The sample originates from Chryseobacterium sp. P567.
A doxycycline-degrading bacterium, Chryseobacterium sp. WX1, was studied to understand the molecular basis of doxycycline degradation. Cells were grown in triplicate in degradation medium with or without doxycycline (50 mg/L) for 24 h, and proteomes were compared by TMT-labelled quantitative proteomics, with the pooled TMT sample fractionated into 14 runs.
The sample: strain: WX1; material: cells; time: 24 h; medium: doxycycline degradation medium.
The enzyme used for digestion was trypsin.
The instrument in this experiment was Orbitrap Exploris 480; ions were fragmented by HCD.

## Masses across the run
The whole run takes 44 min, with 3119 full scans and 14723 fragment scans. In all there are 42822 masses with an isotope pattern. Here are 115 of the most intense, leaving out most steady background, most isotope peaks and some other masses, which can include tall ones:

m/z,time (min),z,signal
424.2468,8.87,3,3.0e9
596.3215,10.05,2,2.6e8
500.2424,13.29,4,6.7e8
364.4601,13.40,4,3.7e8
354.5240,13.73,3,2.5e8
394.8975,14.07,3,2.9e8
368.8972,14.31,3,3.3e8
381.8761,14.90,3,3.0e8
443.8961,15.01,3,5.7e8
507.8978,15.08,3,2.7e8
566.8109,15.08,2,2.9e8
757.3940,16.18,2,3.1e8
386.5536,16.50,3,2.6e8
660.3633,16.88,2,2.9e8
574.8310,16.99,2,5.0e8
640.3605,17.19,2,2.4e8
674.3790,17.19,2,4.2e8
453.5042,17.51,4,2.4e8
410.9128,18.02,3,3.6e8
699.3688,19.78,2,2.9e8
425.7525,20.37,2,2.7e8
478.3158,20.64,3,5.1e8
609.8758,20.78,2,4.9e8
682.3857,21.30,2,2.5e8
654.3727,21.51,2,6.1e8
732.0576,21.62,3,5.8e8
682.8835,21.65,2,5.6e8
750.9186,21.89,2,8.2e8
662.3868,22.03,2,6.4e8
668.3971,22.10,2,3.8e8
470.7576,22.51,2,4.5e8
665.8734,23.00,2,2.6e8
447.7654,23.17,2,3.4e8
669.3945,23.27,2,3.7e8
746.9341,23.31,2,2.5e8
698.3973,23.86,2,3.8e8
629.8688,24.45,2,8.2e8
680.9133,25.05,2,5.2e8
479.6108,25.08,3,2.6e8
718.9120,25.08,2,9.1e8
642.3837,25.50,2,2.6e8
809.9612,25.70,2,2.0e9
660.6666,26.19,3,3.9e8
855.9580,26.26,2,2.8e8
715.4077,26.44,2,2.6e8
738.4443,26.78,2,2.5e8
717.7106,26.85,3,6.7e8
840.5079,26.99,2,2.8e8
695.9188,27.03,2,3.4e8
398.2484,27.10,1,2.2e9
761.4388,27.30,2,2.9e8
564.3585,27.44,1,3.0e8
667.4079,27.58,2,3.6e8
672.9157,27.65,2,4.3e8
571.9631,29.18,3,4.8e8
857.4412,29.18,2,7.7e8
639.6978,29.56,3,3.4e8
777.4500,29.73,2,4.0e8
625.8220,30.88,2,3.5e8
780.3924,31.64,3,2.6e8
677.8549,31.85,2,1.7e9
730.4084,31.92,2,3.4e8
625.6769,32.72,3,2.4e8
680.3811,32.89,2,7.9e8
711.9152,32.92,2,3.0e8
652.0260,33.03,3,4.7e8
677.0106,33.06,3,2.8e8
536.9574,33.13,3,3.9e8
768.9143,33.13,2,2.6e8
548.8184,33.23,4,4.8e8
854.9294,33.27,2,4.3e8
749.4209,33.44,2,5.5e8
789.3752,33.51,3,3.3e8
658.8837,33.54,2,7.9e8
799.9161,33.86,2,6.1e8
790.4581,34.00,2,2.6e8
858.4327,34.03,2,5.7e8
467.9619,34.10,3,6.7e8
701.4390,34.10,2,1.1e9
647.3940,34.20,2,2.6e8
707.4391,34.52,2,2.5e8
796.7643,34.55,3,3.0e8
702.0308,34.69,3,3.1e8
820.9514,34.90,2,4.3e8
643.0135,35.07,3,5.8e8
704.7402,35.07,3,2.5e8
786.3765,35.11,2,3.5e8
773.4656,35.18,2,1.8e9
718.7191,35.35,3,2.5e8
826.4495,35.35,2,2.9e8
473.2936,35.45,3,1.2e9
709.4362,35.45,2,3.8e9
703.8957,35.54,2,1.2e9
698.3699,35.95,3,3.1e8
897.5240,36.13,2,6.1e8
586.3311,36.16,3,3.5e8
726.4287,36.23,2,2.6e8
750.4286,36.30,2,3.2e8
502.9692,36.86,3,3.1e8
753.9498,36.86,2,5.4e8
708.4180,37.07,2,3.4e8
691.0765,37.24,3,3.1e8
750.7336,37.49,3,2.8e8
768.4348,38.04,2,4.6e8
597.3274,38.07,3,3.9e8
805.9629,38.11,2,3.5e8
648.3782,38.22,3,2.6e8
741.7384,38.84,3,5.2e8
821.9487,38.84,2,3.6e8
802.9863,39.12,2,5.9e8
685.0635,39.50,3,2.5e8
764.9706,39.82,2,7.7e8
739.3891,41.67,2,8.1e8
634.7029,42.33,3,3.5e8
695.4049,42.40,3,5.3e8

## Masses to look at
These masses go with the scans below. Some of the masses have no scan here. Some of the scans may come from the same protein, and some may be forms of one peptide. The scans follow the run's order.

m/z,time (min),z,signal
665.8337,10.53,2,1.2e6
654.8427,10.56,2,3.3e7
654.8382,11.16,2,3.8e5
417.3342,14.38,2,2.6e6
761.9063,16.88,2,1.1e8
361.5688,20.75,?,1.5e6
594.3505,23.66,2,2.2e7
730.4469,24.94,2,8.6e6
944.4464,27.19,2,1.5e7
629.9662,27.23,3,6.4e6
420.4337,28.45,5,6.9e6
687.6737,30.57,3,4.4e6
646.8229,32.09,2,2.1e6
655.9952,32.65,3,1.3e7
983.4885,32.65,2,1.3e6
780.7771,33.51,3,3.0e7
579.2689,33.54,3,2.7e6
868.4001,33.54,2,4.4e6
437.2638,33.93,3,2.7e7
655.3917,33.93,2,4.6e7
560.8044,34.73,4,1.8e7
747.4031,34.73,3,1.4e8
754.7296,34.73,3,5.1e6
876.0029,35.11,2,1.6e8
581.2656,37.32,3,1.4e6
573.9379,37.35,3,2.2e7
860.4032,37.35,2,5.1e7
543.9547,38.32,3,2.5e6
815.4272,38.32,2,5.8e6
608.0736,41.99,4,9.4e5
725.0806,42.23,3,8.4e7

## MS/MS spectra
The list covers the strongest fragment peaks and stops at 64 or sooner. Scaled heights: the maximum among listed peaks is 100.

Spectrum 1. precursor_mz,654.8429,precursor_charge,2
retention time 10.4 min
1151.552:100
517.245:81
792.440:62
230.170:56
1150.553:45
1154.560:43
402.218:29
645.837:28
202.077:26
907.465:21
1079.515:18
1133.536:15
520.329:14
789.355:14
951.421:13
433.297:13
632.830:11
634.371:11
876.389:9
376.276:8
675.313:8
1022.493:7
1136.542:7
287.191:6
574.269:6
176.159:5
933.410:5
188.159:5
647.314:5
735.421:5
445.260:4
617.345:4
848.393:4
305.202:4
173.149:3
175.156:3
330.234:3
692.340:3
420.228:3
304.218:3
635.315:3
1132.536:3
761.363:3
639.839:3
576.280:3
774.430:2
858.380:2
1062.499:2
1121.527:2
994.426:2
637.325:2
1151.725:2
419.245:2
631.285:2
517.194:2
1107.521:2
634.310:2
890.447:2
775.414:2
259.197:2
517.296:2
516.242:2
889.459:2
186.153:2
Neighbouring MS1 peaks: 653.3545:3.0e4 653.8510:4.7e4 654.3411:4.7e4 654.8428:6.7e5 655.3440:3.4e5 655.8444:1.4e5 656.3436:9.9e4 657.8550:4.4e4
Candidates:
1. [TMT6plex]-GDDGTNSGK[TMT6plex] (99%)
Annotated peaks: {"b3": 517.245, "y6": 792.440, "cleaved tag": 230.170, "b2": 402.218, "parent-H2O²⁺": 645.837, "y7": 907.465, "y3": 520.329, "b6": 789.355, "y2": 433.297, "y4": 634.371, "b7": 876.389, "y1": 376.276, "b5": 675.313, "y8": 1022.493, "b1": 287.191, "b4": 574.269, "b8": 933.410, "a5": 647.314, "y5": 735.421, "y4-NH3": 617.345, "a7": 848.393, "a6": 761.363, "y6-H2O": 774.430, "b7-H2O": 858.380, "y7-NH3": 890.447, "y6-NH3": 775.414, "a1": 259.197, "y7-H2O": 889.459}

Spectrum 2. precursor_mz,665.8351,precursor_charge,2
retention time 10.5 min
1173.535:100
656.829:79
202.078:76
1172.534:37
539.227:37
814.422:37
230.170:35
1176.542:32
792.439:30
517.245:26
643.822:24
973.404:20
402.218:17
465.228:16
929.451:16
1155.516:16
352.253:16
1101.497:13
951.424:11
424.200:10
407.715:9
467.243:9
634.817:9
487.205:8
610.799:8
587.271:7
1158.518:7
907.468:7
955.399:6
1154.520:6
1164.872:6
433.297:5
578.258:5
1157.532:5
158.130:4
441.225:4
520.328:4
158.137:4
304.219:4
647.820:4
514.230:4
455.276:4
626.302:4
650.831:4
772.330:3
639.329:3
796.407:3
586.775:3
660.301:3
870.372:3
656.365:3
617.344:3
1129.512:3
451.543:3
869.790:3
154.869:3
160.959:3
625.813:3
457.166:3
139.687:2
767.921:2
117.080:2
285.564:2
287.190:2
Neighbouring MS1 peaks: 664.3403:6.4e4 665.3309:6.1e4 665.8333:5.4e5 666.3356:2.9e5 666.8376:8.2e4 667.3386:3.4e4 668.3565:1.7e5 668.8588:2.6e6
Candidates: unassigned

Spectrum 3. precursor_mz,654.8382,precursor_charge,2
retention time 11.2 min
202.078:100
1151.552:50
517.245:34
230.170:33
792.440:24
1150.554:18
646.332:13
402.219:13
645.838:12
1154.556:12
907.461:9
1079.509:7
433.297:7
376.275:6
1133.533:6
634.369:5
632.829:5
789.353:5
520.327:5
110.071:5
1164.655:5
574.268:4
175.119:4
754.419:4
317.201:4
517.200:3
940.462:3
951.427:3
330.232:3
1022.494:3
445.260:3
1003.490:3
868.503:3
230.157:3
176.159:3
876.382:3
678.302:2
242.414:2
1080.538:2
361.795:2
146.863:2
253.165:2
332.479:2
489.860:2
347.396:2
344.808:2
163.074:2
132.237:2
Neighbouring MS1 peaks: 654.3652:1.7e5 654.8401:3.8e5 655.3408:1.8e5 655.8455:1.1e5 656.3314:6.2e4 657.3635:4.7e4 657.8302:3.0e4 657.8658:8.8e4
Same precursor as scan 1. Shared peaks include scan 1's b7, y1, y2, y3, y4, y6, y7 and y8.
Candidates:
1. [TMT6plex]-GDDGTNSGK[TMT6plex] (90%)
Annotated peaks: {"b3": 517.245, "cleaved tag": 230.170, "y6": 792.440, "parent-NH3²⁺": 646.332, "b2": 402.219, "parent-H2O²⁺": 645.838, "y7": 907.461, "y2": 433.297, "y1": 376.275, "y4": 634.369, "b6": 789.353, "y3": 520.327, "b4": 574.268, "y8": 1022.494, "b7": 876.382}

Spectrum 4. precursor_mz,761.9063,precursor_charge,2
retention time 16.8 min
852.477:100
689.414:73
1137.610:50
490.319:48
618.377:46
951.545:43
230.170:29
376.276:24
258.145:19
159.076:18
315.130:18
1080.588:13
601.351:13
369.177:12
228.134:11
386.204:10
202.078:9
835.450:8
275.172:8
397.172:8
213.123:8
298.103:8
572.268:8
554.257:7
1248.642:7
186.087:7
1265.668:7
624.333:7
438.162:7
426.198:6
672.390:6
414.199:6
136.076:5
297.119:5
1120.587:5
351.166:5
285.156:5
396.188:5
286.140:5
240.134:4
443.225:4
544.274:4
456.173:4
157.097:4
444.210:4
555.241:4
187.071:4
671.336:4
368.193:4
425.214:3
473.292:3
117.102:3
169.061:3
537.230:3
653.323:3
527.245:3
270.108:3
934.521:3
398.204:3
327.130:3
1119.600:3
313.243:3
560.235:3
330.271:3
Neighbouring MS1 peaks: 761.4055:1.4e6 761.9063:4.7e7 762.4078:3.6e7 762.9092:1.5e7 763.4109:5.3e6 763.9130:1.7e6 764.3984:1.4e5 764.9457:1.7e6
Candidates:
1. TGVQGEVYAQNK[TMT6plex] (99%)
Annotated peaks: {"y5": 852.477, "y4": 689.414, "y8": 1137.610, "y2": 490.319, "y3": 618.377, "y6": 951.545, "cleaved tag": 230.170, "y1": 376.276, "b3": 258.145, "b2": 159.076, "internal QGE": 315.130, "y7": 1080.588, "y3-NH3": 601.351, "b4-NH3": 369.177, "internal VQ": 228.134, "b4": 386.204, "y5-NH3": 835.450, "b6": 572.268, "b6-H2O": 554.257, "y9-NH3": 1248.642, "internal QG": 186.087, "y9": 1265.668, "y9-H2O²⁺": 624.333, "b5-NH3": 426.198, "y4-NH3": 672.390, "internal VQGE": 414.199, "Imm-Y": 136.076, "internal QGE-H2O": 297.119, "y8-NH3": 1120.587, "internal GVQ": 285.156, "internal GEV": 286.140, "b3-H2O": 240.134, "b5": 443.225, "a6": 544.274, "internal GV": 157.097, "b6-NH3": 555.241, "internal GE": 187.071, "b7": 671.336, "b4-H2O": 368.193, "b5-H2O": 425.214, "y2-NH3": 473.292, "internal GE-H2O": 169.061, "b7-H2O": 653.323, "y6-NH3": 934.521, "y8-H2O": 1119.600}

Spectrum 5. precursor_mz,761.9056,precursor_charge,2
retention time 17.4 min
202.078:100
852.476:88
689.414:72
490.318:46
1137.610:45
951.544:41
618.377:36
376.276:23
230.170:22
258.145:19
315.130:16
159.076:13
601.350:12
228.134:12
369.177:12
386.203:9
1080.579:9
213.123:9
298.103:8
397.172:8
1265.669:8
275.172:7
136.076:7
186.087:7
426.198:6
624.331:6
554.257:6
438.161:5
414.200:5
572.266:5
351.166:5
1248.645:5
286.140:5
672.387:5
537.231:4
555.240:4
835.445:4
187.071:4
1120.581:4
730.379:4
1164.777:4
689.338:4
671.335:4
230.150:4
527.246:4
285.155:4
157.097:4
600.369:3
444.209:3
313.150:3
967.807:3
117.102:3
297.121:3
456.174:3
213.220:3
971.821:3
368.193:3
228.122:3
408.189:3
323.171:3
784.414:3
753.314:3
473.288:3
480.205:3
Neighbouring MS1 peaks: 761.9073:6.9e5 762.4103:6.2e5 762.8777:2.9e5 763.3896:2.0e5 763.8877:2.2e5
The same precursor as scan 4. Shared peaks include that scan's y2, y3, y4, y5, y6, y7, y8 and y9.
Candidates:
1. TGVQGEVYAQNK[TMT6plex] (99%)
Annotated peaks: {"y5": 852.476, "y4": 689.414, "y2": 490.318, "y8": 1137.610, "y6": 951.544, "y3": 618.377, "y1": 376.276, "cleaved tag": 230.170, "b3": 258.145, "internal QGE": 315.130, "b2": 159.076, "y3-NH3": 601.350, "internal VQ": 228.134, "b4-NH3": 369.177, "b4": 386.203, "y7": 1080.579, "y9": 1265.669, "Imm-Y": 136.076, "internal QG": 186.087, "b5-NH3": 426.198, "y9-H2O²⁺": 624.331, "b6-H2O": 554.257, "internal VQGE": 414.200, "b6": 572.266, "y9-NH3": 1248.645, "internal GEV": 286.140, "y4-NH3": 672.387, "b6-NH3": 555.240, "y5-NH3": 835.445, "internal GE": 187.071, "y8-NH3": 1120.581, "b7": 671.335, "a3": 230.150, "internal GVQ": 285.155, "internal GV": 157.097, "y3-H2O": 600.369, "internal QGE-H2O": 297.121, "b4-H2O": 368.193, "y2-NH3": 473.288}

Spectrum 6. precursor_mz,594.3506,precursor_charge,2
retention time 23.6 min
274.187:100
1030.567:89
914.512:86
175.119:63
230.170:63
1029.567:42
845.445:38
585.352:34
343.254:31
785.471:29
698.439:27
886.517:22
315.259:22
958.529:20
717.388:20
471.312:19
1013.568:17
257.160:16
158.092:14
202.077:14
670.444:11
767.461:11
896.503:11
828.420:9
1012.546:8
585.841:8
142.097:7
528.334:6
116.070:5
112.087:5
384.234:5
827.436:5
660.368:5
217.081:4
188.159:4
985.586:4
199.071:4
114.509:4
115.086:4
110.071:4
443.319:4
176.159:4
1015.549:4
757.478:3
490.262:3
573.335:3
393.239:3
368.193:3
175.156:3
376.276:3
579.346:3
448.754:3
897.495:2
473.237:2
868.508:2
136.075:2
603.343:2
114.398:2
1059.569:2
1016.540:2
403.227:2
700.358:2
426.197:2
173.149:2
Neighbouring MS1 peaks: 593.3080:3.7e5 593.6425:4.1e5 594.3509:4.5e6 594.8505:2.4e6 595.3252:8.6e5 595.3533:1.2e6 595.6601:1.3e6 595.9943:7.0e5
Candidates:
1. [TMT6plex]-LQGGLSEVR (99%)
Annotated peaks: {"y2": 274.187, "b7": 914.512, "y1": 175.119, "cleaved tag": 230.170, "y8": 845.445, "b4": 585.352, "b1": 343.254, "b6": 785.471, "b5": 698.439, "a7": 886.517, "a1": 315.259, "y7": 717.388, "b2": 471.312, "y2-NH3": 257.160, "y1-NH3": 158.092, "a5": 670.444, "b6-H2O": 767.461, "b7-H2O": 896.503, "y8-NH3": 828.420, "parent-NH3²⁺": 585.841, "b3": 528.334, "Imm-R-NH3": 112.087, "y8-H2O": 827.436, "y6": 660.368, "internal SE": 217.081, "internal SE-H2O": 199.071, "a2": 443.319, "a6": 757.478, "y4": 490.262, "b7-NH3": 897.495, "y4-NH3": 473.237, "y5": 603.343, "y3": 403.227, "y7-NH3": 700.358}

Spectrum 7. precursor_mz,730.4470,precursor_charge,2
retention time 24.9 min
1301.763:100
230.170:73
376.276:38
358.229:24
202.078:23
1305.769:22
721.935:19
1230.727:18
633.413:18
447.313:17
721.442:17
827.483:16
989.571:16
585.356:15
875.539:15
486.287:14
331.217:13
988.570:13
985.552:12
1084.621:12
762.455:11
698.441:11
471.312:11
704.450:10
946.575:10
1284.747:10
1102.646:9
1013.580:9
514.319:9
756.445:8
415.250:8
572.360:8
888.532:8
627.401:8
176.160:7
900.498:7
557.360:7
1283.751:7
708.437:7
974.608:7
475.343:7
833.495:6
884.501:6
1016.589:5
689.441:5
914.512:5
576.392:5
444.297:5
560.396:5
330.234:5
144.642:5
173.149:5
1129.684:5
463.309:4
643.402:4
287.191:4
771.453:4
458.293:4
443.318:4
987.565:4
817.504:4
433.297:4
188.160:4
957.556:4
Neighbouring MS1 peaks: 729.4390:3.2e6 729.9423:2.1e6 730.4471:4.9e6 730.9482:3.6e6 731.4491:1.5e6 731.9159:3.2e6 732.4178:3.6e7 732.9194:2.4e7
Candidates:
1. [TMT6plex]-TIQAQEIAK[TMT6plex] (99%)
Annotated peaks: {"cleaved tag": 230.170, "y1": 376.276, "parent-NH3²⁺": 721.935, "y2": 447.313, "parent-H2O²⁺": 721.442, "b1": 331.217, "b8": 1084.621, "b7": 1013.580, "b3": 572.360, "y6": 888.532, "b6": 900.498, "y7": 1016.589, "y4": 689.441, "b2": 444.297, "y3": 560.396, "y8": 1129.684, "b4": 643.402, "b5": 771.453, "y5": 817.504}

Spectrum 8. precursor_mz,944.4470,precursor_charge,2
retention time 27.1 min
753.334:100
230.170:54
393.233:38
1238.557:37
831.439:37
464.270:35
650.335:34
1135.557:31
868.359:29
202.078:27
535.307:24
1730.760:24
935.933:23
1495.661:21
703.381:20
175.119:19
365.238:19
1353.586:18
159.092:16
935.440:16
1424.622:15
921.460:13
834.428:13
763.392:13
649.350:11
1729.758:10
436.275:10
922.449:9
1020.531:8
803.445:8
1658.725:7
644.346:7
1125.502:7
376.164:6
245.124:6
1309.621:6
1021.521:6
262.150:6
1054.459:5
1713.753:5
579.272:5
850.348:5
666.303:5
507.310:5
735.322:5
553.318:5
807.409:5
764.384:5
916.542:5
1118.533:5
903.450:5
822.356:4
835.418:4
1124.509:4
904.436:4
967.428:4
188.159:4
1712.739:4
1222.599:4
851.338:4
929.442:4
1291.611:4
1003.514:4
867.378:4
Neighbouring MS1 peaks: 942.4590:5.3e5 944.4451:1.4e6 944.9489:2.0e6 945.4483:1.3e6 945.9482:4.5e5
Candidates:
1. [TMT6plex]-YAANNASVN[Deamidated]SSWMSR (99%)
Annotated peaks: {"y6": 753.334, "cleaved tag": 230.170, "b1": 393.233, "b2": 464.270, "b9": 1135.557, "y7": 868.359, "b3": 535.307, "parent-NH3²⁺": 935.933, "y14": 1495.661, "y1": 175.119, "a1": 365.238, "y12": 1353.586, "Imm-W": 159.092, "parent-H2O²⁺": 935.440, "y13": 1424.622, "b7": 921.460, "b6": 834.428, "b5": 763.392, "b4": 649.350, "a2": 436.275, "b8": 1020.531, "y10": 1125.502, "y3-NH3": 376.164, "y2-NH3": 245.124, "b11": 1309.621, "y2": 262.150, "y9": 1054.459, "y4": 579.272, "y7-H2O": 850.348, "y5": 666.303, "a3": 507.310, "y6-H2O": 735.322, "b9-NH3": 1118.533, "b7-H2O": 903.450, "b7-NH3": 904.436, "y8": 967.428, "b10": 1222.599, "y7-NH3": 851.338, "b11-H2O": 1291.611}

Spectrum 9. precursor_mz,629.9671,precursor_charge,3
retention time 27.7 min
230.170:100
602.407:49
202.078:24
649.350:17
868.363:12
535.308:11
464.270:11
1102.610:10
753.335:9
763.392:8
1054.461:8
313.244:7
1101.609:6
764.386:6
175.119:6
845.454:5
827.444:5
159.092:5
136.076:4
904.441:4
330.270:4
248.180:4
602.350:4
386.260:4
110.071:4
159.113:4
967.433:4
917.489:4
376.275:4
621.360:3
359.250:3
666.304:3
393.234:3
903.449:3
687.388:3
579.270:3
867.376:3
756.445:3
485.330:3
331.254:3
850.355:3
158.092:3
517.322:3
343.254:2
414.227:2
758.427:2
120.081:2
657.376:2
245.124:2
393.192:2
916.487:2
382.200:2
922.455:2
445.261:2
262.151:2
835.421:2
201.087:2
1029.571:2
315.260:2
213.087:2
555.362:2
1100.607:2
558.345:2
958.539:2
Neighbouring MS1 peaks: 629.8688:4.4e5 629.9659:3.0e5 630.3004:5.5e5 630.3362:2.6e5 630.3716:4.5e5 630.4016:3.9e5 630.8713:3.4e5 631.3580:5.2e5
Same neutral mass as scan 8, in a different charge state. Recurring here: that scan's y1, y2, y4, y5, y6, y7, y8 and y9.
Candidates:
1. [TMT6plex]-YAANNASVN[Deamidated]SSWMSR (98%)
Annotated peaks: {"cleaved tag": 230.170, "b4": 649.350, "y7": 868.363, "b3": 535.308, "b2": 464.270, "y6": 753.335, "b5": 763.392, "y9": 1054.461, "y1": 175.119, "Imm-W": 159.092, "Imm-Y": 136.076, "b7-NH3": 904.441, "y8": 967.433, "a4": 621.360, "y5": 666.304, "b1": 393.234, "b7-H2O": 903.449, "y4": 579.270, "y7-H2O": 850.355, "y1-NH3": 158.092, "y2-NH3": 245.124, "y3": 393.192, "y2": 262.151}

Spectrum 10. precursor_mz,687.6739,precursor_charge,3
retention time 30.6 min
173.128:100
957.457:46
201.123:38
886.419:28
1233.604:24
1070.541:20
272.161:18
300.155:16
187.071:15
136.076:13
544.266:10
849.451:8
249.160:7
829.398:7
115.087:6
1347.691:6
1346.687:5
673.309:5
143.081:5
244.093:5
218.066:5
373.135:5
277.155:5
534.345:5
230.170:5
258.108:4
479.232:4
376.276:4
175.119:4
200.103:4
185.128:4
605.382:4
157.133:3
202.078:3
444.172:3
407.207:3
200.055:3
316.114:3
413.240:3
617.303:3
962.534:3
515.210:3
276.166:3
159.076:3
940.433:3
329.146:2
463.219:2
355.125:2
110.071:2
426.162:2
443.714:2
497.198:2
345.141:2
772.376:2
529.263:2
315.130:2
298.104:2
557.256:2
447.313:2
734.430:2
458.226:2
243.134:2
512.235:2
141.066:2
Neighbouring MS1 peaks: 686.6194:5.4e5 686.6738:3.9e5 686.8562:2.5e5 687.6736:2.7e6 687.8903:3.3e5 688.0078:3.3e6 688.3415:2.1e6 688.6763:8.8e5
Candidates:
1. SIAAGEGEIYIAGGVEHMTR (99%)
Annotated peaks: {"a2": 173.128, "y9": 957.457, "b2": 201.123, "y8": 886.419, "y11": 1233.604, "y10": 1070.541, "b3": 272.161, "internal GEI": 300.155, "internal GE": 187.071, "Imm-Y": 136.076, "y4": 544.266, "internal IY-CO": 249.160, "y7": 829.398, "internal AA-CO": 115.087, "y12+i": 1347.691, "y12": 1346.687, "y5": 673.309, "internal AA": 143.081, "internal GEG": 244.093, "internal GEGE": 373.135, "internal IY": 277.155, "internal AGE": 258.108, "y9²⁺": 479.232, "y1": 175.119, "internal AAG": 200.103, "internal IA": 185.128, "internal IA-CO": 157.133, "y3": 407.207, "internal EGE": 316.114, "y11²⁺": 617.303, "y2": 276.166, "internal GE-CO": 159.076, "y9-NH3": 940.433, "internal AAGE": 329.146, "internal GEIY": 463.219, "Imm-H": 110.071, "y8²⁺": 443.714, "y6": 772.376, "b6": 529.263, "internal AGEG": 315.130, "internal EGE-H2O": 298.104, "internal EI": 243.134}

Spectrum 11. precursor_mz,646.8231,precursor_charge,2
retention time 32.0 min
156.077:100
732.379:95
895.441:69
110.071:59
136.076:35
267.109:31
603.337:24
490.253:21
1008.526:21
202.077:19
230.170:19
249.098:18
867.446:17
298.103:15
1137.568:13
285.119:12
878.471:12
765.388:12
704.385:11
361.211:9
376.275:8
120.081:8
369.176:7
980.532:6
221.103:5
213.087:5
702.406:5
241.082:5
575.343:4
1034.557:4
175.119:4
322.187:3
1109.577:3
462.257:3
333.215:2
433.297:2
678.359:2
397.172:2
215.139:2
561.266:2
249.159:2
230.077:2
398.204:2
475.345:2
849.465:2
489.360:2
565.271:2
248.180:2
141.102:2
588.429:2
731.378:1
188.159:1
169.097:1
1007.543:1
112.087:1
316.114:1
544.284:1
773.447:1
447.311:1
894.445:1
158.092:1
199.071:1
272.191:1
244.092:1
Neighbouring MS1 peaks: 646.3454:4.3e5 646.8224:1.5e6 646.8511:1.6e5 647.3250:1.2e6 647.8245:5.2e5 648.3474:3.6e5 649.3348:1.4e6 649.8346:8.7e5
Candidates:
1. [TMT6plex]-MELEYIEH (99%)
Annotated peaks: {"y1": 156.077, "b4": 732.379, "b5": 895.441, "Imm-H": 110.071, "Imm-Y": 136.076, "y2-H2O": 267.109, "b3": 603.337, "b2": 490.253, "b6": 1008.526, "cleaved tag": 230.170, "a5": 867.446, "b7": 1137.568, "y2": 285.119, "a4": 704.385, "b1": 361.211, "a6": 980.532, "a3": 575.343, "a7": 1109.577, "a2": 462.257, "a1": 333.215, "y4": 561.266, "y3": 398.204}

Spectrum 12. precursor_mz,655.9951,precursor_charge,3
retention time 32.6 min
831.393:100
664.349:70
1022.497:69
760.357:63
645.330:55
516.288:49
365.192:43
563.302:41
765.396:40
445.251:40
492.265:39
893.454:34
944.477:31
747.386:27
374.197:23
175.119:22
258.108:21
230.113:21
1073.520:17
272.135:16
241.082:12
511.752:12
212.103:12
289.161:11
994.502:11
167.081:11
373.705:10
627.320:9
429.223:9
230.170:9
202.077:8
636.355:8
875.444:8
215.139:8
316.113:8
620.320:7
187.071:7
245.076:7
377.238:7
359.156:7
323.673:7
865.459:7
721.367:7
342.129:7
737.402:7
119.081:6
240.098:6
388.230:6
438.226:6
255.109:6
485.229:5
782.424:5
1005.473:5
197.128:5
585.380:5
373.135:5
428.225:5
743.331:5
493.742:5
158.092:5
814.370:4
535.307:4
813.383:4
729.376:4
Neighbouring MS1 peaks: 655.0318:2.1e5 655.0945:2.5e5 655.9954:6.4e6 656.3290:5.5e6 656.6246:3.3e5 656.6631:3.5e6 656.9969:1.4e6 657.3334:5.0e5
Candidates:
1. [TMT6plex]-FDATTQEIADEAGVNR (99%)
Annotated peaks: {"y8": 831.393, "b4": 664.349, "b7": 1022.497, "y7": 760.357, "y6": 645.330, "y5": 516.288, "b3": 563.302, "b5": 765.396, "y4": 445.251, "b2": 492.265, "b6": 893.454, "y9": 944.477, "b5-H2O": 747.386, "y1": 175.119, "internal QE": 258.108, "internal TQ": 230.113, "y10": 1073.520, "y2-NH3": 272.135, "internal TQ-H2O": 212.103, "y2": 289.161, "a7": 994.502, "y6-H2O": 627.320, "cleaved tag": 230.170, "a4": 636.355, "b6-H2O": 875.444, "internal ADE": 316.113, "internal DA": 187.071, "internal DE": 245.076, "b1": 377.238, "internal TQE": 359.156, "a6": 865.459, "a5": 737.402, "internal QE-H2O": 240.098, "y3": 388.230, "b7-NH3": 1005.473, "internal DEAG": 373.135, "y4-NH3": 428.225, "y7-NH3": 743.331, "y1-NH3": 158.092, "y8-NH3": 814.370, "a3": 535.307, "y8-H2O": 813.383}

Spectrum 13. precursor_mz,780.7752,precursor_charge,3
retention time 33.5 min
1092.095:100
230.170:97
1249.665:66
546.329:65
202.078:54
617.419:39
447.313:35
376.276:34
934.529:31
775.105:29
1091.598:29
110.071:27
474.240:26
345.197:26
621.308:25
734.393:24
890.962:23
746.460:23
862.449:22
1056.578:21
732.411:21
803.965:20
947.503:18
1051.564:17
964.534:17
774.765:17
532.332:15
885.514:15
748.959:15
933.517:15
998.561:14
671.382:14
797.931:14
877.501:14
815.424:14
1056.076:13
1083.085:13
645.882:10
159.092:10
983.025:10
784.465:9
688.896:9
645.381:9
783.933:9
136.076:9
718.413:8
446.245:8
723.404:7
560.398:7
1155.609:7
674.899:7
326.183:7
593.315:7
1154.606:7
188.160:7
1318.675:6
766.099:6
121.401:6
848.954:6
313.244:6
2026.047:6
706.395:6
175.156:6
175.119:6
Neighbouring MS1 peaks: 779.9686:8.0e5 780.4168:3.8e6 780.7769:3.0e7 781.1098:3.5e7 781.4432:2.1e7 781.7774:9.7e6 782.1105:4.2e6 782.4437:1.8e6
Candidates:
1. [TMT6plex]-DEFIK[TMT6plex]PTSSMEGLAK[TMT6plex] (99%)
Annotated peaks: {"cleaved tag": 230.170, "y10": 1249.665, "b5²⁺": 546.329, "y4": 617.419, "y2": 447.313, "y1": 376.276, "parent-NH3³⁺": 775.105, "b2": 474.240, "b1": 345.197, "b3": 621.308, "b4": 734.393, "b12²⁺": 890.962, "y5": 746.460, "b11²⁺": 862.449, "b9²⁺": 732.411, "y11²⁺": 803.965, "b13²⁺": 947.503, "y8": 1051.564, "y7": 964.534, "parent-H2O³⁺": 774.765, "y14²⁺": 998.561, "b10²⁺": 797.931, "y6": 877.501, "b7²⁺+i": 645.882, "b14²⁺": 983.025, "b8²⁺": 688.896, "b7²⁺": 645.381, "a2": 446.245, "b9-H2O²⁺": 723.404, "y3": 560.398, "a3": 593.315, "a4": 706.395}

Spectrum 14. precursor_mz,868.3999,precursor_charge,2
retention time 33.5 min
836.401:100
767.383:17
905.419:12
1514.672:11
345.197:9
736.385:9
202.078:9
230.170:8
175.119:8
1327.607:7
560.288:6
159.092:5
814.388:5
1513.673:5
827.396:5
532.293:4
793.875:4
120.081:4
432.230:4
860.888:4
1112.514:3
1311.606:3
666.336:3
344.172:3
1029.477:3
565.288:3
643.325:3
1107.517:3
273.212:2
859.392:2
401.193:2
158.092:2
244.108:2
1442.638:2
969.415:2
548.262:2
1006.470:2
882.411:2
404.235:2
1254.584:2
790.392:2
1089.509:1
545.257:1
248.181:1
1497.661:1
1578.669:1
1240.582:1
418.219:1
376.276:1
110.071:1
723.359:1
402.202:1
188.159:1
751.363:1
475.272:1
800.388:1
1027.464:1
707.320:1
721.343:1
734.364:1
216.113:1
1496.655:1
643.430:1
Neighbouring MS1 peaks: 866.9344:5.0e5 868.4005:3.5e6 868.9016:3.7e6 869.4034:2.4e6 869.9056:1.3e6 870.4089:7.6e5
Candidates:
1. [TMT6plex]-DSQM[Oxidation]FDTTFGWR (98%)
Annotated peaks: {"parent-CH4SO²⁺": 836.401, "y6": 767.383, "b6-CH4SO": 905.419, "b1": 345.197, "cleaved tag": 230.170, "y1": 175.119, "y11-CH4SO": 1327.607, "b3": 560.288, "Imm-W": 159.092, "a3": 532.293, "Imm-F": 120.081, "b2": 432.230, "y9-CH4SO": 1112.514, "b10-CH4SO": 1311.606, "y5": 666.336, "y2-NH3": 344.172, "y8": 1029.477, "y4": 565.288, "b4-CH4SO": 643.325, "b8-CH4SO": 1107.517, "parent-H2O²⁺": 859.392, "y3-NH3": 401.193, "y1-NH3": 158.092, "b6": 969.415, "y4-NH3": 548.262, "b7-CH4SO": 1006.470, "y7": 882.411, "a2": 404.235, "b9-CH4SO": 1254.584, "b5-CH4SO": 790.392, "y10-CH4SO": 1240.582, "y3": 418.219, "b4": 707.320}

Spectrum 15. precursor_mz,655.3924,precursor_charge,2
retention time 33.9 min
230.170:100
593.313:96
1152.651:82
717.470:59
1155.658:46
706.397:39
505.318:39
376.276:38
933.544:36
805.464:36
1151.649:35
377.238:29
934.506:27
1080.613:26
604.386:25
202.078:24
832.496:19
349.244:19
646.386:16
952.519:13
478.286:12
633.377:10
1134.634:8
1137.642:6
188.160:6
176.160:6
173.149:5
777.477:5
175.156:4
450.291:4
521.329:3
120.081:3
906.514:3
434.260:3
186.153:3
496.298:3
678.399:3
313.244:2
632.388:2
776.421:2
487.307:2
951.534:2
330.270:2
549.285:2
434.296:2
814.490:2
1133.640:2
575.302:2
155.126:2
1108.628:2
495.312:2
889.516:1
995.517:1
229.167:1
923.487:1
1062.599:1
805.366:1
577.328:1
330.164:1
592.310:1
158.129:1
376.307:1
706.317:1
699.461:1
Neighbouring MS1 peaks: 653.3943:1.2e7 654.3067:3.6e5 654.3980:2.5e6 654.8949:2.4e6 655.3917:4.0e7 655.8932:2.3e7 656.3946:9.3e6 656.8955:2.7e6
Candidates:
1. [TMT6plex]-FTDLVEK[TMT6plex] (95%)
Annotated peaks: {"cleaved tag": 230.170, "b3": 593.313, "y4": 717.470, "b4": 706.397, "y2": 505.318, "y1": 376.276, "y6": 933.544, "b5": 805.464, "b1": 377.238, "b6": 934.506, "y3": 604.386, "y5": 832.496, "a1": 349.244, "parent-H2O²⁺": 646.386, "b2": 478.286, "a2": 450.291, "Imm-F": 120.081, "a6": 906.514, "a4": 678.399, "y2-H2O": 487.307, "y5-H2O": 814.490, "b3-H2O": 575.302, "internal TDL": 330.164, "y4-H2O": 699.461}

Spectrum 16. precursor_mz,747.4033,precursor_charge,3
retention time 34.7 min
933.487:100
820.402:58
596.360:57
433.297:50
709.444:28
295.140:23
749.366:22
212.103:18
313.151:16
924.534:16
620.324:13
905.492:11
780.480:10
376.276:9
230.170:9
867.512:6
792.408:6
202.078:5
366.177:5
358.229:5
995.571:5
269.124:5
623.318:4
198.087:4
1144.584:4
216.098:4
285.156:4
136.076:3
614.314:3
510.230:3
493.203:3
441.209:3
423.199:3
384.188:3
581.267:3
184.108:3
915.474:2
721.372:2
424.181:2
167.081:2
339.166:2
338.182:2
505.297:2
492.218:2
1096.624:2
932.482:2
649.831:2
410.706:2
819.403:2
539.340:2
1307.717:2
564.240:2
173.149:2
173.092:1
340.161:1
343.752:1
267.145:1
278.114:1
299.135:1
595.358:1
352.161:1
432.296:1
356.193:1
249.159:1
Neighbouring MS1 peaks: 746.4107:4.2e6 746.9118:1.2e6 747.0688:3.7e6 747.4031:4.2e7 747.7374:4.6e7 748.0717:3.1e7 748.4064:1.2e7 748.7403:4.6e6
Candidates:
1. [TMT6plex]-QFDEALPNTAGSALYGK[TMT6plex] (99%)
Annotated peaks: {"b6": 933.487, "b5": 820.402, "y3": 596.360, "y2": 433.297, "y4": 709.444, "internal PNT-H2O": 295.140, "b4": 749.366, "internal PN": 212.103, "internal PNT": 313.151, "y7": 924.534, "b3": 620.324, "a6": 905.492, "y5": 780.480, "y1": 376.276, "cleaved tag": 230.170, "y6": 867.512, "a5": 792.408, "b1": 358.229, "y8": 995.571, "internal NT-H2O": 198.087, "b8": 1144.584, "internal NT": 216.098, "Imm-Y": 136.076, "internal PNTAG": 441.209, "internal PNTA": 384.188, "internal PN-CO": 184.108, "b6-H2O": 915.474, "a4": 721.372, "b2": 505.297, "y9": 1096.624, "y11": 1307.717, "internal TA": 173.092}

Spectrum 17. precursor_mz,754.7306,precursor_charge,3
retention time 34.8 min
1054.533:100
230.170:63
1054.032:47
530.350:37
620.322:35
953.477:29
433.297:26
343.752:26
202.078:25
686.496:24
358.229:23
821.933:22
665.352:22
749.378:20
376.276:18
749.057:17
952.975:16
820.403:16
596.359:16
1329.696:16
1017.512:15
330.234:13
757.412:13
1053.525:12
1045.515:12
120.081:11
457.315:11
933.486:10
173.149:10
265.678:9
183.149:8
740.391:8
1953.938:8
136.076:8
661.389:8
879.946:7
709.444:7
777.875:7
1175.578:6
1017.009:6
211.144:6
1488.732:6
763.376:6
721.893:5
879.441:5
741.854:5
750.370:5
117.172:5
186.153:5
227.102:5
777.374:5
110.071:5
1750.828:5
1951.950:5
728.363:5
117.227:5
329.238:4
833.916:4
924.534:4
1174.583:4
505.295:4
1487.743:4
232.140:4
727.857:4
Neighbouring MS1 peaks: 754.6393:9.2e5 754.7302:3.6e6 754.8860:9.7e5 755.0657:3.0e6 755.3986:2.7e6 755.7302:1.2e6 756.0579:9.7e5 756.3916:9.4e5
Candidates: unknown

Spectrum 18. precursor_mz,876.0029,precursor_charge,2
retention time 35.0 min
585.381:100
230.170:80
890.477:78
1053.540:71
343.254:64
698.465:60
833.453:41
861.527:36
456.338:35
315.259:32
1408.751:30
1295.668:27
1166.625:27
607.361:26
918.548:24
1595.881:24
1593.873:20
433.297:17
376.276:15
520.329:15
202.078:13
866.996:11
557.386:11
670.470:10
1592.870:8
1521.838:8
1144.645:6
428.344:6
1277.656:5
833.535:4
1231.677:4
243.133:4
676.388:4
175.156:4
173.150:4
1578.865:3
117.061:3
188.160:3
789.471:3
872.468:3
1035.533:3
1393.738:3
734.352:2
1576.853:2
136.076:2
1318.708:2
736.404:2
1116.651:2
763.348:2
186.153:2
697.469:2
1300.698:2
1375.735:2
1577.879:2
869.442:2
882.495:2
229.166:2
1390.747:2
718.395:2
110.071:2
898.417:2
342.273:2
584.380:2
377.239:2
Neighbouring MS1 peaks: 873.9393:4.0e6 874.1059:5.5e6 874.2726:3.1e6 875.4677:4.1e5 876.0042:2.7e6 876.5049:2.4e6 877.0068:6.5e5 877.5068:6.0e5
Candidates:
1. [TMT6plex]-IIEIYGPESSGK[TMT6plex] (99%)
Annotated peaks: {"b3": 585.381, "cleaved tag": 230.170, "y7": 890.477, "y8": 1053.540, "b1": 343.254, "b4": 698.465, "y6": 833.453, "b5": 861.527, "b2": 456.338, "a1": 315.259, "y11": 1408.751, "y10": 1295.668, "y9": 1166.625, "y4": 607.361, "b6": 918.548, "y2": 433.297, "y1": 376.276, "y3": 520.329, "parent-H2O²⁺": 866.996, "a3": 557.386, "a4": 670.470, "b8": 1144.645, "a2": 428.344, "y10-H2O": 1277.656, "a5": 833.535, "b9": 1231.677, "internal IE": 243.133, "y7-H2O": 872.468, "y8-H2O": 1035.533, "Imm-Y": 136.076, "b10": 1318.708, "y5": 736.404, "a8": 1116.651, "b10-H2O": 1300.698, "b11": 1375.735, "y11-H2O": 1390.747, "y5-H2O": 718.395}

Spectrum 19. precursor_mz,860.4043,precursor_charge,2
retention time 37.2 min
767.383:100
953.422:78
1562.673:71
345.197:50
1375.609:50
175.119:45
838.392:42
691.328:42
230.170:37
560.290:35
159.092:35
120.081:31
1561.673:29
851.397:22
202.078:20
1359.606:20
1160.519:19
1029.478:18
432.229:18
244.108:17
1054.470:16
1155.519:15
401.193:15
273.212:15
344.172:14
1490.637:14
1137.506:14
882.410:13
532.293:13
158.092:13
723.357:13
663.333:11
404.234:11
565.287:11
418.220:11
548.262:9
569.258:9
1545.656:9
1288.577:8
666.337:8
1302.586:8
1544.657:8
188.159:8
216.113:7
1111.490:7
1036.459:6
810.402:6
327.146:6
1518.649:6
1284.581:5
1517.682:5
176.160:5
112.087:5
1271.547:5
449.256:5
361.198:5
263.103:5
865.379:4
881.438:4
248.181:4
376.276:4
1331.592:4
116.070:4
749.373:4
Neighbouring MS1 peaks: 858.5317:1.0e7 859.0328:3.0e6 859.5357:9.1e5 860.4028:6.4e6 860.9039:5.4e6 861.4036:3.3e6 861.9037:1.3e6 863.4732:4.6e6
Against scan 14, this peptide measures about 15.99 Da lighter. The peaks in common include scan 14's b3, y1, y3, y4, y5, y6, y7 and y8. Moved by the same mass: scan 14's b4 to 691.328, b6 to 953.422.
Candidates:
1. [TMT6plex]-DSQMFDTTFGWR (99%)
Annotated peaks: {"y6": 767.383, "b6": 953.422, "b1": 345.197, "y11": 1375.609, "y1": 175.119, "b5": 838.392, "b4": 691.328, "cleaved tag": 230.170, "b3": 560.290, "Imm-W": 159.092, "Imm-F": 120.081, "parent-H2O²⁺": 851.397, "b10": 1359.606, "y9": 1160.519, "y8": 1029.478, "b2": 432.229, "internal GW": 244.108, "b7": 1054.470, "b8": 1155.519, "y3-NH3": 401.193, "y2-NH3": 344.172, "b8-H2O": 1137.506, "y7": 882.410, "a3": 532.293, "y1-NH3": 158.092, "a4": 663.333, "a2": 404.234, "y4": 565.287, "y3": 418.220, "y4-NH3": 548.262, "y10": 1288.577, "y5": 666.337, "b9": 1302.586, "internal GW-CO": 216.113, "b7-H2O": 1036.459, "a5": 810.402, "b9-H2O": 1284.581, "Imm-R-NH3": 112.087, "y10-NH3": 1271.547, "y2": 361.198, "internal FD": 263.103, "y7-NH3": 865.379, "y6-H2O": 749.373}

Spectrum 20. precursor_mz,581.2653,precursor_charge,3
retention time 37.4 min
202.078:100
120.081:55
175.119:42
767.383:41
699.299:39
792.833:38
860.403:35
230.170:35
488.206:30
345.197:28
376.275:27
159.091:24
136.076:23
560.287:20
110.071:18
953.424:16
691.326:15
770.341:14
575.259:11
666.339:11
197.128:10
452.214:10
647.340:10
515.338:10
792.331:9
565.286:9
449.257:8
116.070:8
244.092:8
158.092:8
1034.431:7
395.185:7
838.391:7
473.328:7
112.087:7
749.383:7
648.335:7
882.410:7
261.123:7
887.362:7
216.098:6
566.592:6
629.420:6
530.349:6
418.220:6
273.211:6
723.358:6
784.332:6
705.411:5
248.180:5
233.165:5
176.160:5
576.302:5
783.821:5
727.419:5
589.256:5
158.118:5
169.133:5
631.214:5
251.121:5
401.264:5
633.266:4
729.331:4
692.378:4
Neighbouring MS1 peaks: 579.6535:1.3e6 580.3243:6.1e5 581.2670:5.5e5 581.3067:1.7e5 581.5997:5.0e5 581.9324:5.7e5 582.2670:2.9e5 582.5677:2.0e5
Against scan 19, the neutral mass is about 21.98 Da heavier. Shared peaks include that scan's b3, b4, b5, y1, y3, y4, y5 and y6.
Candidates:
1. [TMT6plex]-DSQMFDTTFGWR + a sodium ion in place of a proton (+21.982 Da) (site open) (90%)
Annotated peaks: {"Imm-F": 120.081, "y1": 175.119, "y6": 767.383, "y11²⁺": 699.299, "cleaved tag": 230.170, "b1": 345.197, "Imm-W": 159.091, "b3": 560.287, "b4": 691.326, "parent-H2O³⁺": 575.259, "y5": 666.339, "y4": 565.286, "y1-NH3": 158.092, "y8-NH3": 1034.431, "b5": 838.391, "Imm-R-NH3": 112.087, "y7-NH3": 887.362, "y3": 418.220}

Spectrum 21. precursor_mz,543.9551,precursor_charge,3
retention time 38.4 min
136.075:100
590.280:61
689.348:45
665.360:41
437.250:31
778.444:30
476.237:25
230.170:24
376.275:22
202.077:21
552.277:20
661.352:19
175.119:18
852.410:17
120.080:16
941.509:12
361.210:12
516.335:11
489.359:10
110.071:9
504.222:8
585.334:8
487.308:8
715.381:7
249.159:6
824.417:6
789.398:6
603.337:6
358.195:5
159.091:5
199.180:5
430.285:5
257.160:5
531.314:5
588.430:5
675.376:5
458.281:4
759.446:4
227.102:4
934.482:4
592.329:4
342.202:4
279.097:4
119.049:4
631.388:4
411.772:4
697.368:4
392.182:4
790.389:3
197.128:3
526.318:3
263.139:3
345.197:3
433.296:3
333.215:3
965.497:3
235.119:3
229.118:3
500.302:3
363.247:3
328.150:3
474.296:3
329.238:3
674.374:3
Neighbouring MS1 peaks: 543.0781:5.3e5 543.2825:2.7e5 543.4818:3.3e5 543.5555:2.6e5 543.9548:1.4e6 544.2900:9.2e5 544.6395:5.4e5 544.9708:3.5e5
Candidates:
1. [TMT6plex]-MN[Deamidated]NVYIIDYVR (98%)
Annotated peaks: {"Imm-Y": 136.075, "b3": 590.280, "b4": 689.348, "y5": 665.360, "y3": 437.250, "y6": 778.444, "b2": 476.237, "cleaved tag": 230.170, "y4": 552.277, "a4": 661.352, "y1": 175.119, "b5": 852.410, "y7": 941.509, "b1": 361.210, "a5": 824.417, "y2-NH3": 257.160, "internal IID": 342.202, "internal DY": 279.097, "internal IDY": 392.182, "internal VY": 263.139, "a1": 333.215, "b6": 965.497, "internal ID": 229.118}

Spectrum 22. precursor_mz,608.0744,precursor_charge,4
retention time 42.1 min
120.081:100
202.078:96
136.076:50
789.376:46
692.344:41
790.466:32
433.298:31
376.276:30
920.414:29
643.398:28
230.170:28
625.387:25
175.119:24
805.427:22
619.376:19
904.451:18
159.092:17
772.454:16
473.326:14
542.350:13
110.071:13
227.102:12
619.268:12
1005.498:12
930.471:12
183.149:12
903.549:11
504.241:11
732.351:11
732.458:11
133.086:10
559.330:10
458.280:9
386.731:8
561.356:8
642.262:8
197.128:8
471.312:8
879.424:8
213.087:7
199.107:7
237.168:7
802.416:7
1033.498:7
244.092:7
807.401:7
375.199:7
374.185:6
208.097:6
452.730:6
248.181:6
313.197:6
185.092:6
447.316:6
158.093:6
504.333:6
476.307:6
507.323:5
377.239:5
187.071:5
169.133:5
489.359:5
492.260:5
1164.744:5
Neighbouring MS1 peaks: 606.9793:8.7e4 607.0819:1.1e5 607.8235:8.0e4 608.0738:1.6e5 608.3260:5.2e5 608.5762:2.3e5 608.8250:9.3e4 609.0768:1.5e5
Candidates:
1. [TMT6plex]-DLTQDQYFN[Deamidated]TLQLWGK[TMT6plex] (70%)
2. [TMT6plex]-DLTQDQYFNTLQ[Deamidated]LWGK[TMT6plex] (15%)
Annotated peaks for the first candidate: {"Imm-F": 120.081, "Imm-Y": 136.076, "y2": 433.298, "y1": 376.276, "cleaved tag": 230.170, "y11-H2O²⁺": 805.427, "y3": 619.376, "Imm-W": 159.092, "b6": 930.471, "y4": 732.458, "b3": 559.330, "b2": 458.280, "b5": 802.416}

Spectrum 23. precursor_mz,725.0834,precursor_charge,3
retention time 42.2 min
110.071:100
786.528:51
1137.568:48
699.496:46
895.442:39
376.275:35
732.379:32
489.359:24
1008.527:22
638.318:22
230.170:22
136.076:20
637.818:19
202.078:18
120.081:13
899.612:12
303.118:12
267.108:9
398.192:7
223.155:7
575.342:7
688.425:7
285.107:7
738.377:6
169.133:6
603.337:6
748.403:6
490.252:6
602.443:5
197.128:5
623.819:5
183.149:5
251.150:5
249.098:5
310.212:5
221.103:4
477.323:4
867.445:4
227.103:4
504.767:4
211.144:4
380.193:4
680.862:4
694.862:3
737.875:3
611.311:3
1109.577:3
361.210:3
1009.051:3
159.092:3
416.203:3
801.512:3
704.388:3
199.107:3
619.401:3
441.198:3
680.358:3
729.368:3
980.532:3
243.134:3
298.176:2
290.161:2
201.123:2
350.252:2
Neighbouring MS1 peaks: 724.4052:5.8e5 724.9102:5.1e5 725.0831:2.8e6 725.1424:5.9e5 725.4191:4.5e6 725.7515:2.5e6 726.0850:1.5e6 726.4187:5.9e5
Candidates:
1. [TMT6plex]-MELEYIEHLSPILK[TMT6plex] (50%)
2. [TMT6plex]-MELEYIEHISPILK[TMT6plex] (50%)
Annotated peaks for the first candidate: {"Imm-H": 110.071, "y5": 786.528, "b7": 1137.568, "y4": 699.496, "b5": 895.442, "y1": 376.275, "b4": 732.379, "y2": 489.359, "b6": 1008.527, "b8²⁺+i": 638.318, "cleaved tag": 230.170, "Imm-Y": 136.076, "b8²⁺": 637.818, "y6": 899.612, "internal EH": 267.108, "internal HL-CO": 223.155, "a3": 575.342, "b3": 603.337, "b2": 490.252, "y3": 602.443, "internal PI-CO": 183.149, "internal HL": 251.150, "internal EH-H2O": 249.098, "a5": 867.445, "internal PI": 211.144, "internal IEH": 380.193, "b10²⁺": 737.875, "a7": 1109.577, "b1": 361.210, "a4": 704.388, "a6": 980.532, "internal EL": 243.134, "internal LSP": 298.176, "internal LS": 201.123, "y4²⁺": 350.252}

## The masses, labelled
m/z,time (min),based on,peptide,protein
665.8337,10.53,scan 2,unassigned,-
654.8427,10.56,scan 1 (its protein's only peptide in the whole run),[TMT6plex]-GDDGTNSGK[TMT6plex],SusE outer membrane protein domain-containing protein (A0A411DLY6) (rests on one peptide)
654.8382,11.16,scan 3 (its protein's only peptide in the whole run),[TMT6plex]-GDDGTNSGK[TMT6plex],SusE outer membrane protein domain-containing protein (A0A411DLY6) (rests on one peptide)
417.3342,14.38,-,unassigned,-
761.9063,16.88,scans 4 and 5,TGVQGEVYAQNK[TMT6plex],Transporter (A0A411DNV3)
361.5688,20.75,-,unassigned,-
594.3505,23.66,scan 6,[TMT6plex]-LQGGLSEVR,pcaF
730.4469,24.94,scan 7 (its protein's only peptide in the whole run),[TMT6plex]-TIQAQEIAK[TMT6plex],argG (rests on one peptide)
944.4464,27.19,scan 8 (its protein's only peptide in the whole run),[TMT6plex]-YAANNASVN[Deamidated]SSWMSR,Succinate dehydrogenase cytochrome b subunit (A0A411DI09) (rests on one peptide)
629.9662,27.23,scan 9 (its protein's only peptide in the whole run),[TMT6plex]-YAANNASVN[Deamidated]SSWMSR,Succinate dehydrogenase cytochrome b subunit (A0A411DI09) (rests on one peptide)
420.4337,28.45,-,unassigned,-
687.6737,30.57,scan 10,SIAAGEGEIYIAGGVEHMTR,pcaF
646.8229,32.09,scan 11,[TMT6plex]-MELEYIEH,Phosphoheptose isomerase (A0A1Z3VY43)
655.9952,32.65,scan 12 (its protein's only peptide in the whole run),[TMT6plex]-FDATTQEIADEAGVNR,TetR/AcrR family transcriptional regulator (A0A411DQC8) (rests on one peptide)
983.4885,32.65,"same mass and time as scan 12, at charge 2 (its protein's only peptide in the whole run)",[TMT6plex]-FDATTQEIADEAGVNR,TetR/AcrR family transcriptional regulator (A0A411DQC8) (rests on one peptide)
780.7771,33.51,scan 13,[TMT6plex]-DEFIK[TMT6plex]PTSSMEGLAK[TMT6plex],pcaF
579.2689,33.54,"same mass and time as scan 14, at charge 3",[TMT6plex]-DSQM[Oxidation]FDTTFGWR,pcaF
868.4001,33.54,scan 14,[TMT6plex]-DSQM[Oxidation]FDTTFGWR,pcaF
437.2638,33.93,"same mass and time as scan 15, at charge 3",[TMT6plex]-FTDLVEK[TMT6plex],Phosphoheptose isomerase (A0A1Z3VY43)
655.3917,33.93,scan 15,[TMT6plex]-FTDLVEK[TMT6plex],Phosphoheptose isomerase (A0A1Z3VY43)
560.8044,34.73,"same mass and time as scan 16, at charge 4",[TMT6plex]-QFDEALPNTAGSALYGK[TMT6plex],Transporter (A0A411DNV3)
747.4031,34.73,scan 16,[TMT6plex]-QFDEALPNTAGSALYGK[TMT6plex],Transporter (A0A411DNV3)
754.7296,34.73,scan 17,unassigned,-
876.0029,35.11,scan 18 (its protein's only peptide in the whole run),[TMT6plex]-IIEIYGPESSGK[TMT6plex],recA (rests on one peptide)
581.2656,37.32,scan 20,[TMT6plex]-DSQMFDTTFGWR with a sodium ion in place of a proton (+21.982 Da) (unlocalised),pcaF
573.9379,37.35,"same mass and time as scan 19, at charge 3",[TMT6plex]-DSQMFDTTFGWR,pcaF
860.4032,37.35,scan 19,[TMT6plex]-DSQMFDTTFGWR,pcaF
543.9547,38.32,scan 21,[TMT6plex]-MN[Deamidated]NVYIIDYVR,pcaF
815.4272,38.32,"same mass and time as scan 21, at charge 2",[TMT6plex]-MN[Deamidated]NVYIIDYVR,pcaF
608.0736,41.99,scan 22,[TMT6plex]-DLTQDQYFN[Deamidated]TLQLWGK[TMT6plex] (uncertain),Transporter (A0A411DNV3)
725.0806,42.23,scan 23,[TMT6plex]-MELEYIEHLSPILK[TMT6plex] (I or L uncertain),Phosphoheptose isomerase (A0A1Z3VY43)

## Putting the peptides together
- Scans 4, 5, 16 and 22: 3 peptides of Transporter (EU348_12580, A0A411DNV3, Chryseobacterium indologenes). These scans cover residues 83-98 and 244-272 of its 315 residues.
- Scans 6, 10, 13, 14, 19, 20 and 21: 5 peptides of Beta-ketoadipyl-CoA thiolase (pcaF, A0A411DSJ6, Chryseobacterium indologenes). These scans cover residues 1-11, 17-25, 103-122, 137-148 and 223-237 of its 401 residues.
- Scans 11, 15 and 23: 3 peptides of Phosphoheptose isomerase (EG352_22690, A0A1Z3VY43, Chryseobacterium indologenes). These scans cover residues 1-14 and 118-124 of its 136 residues.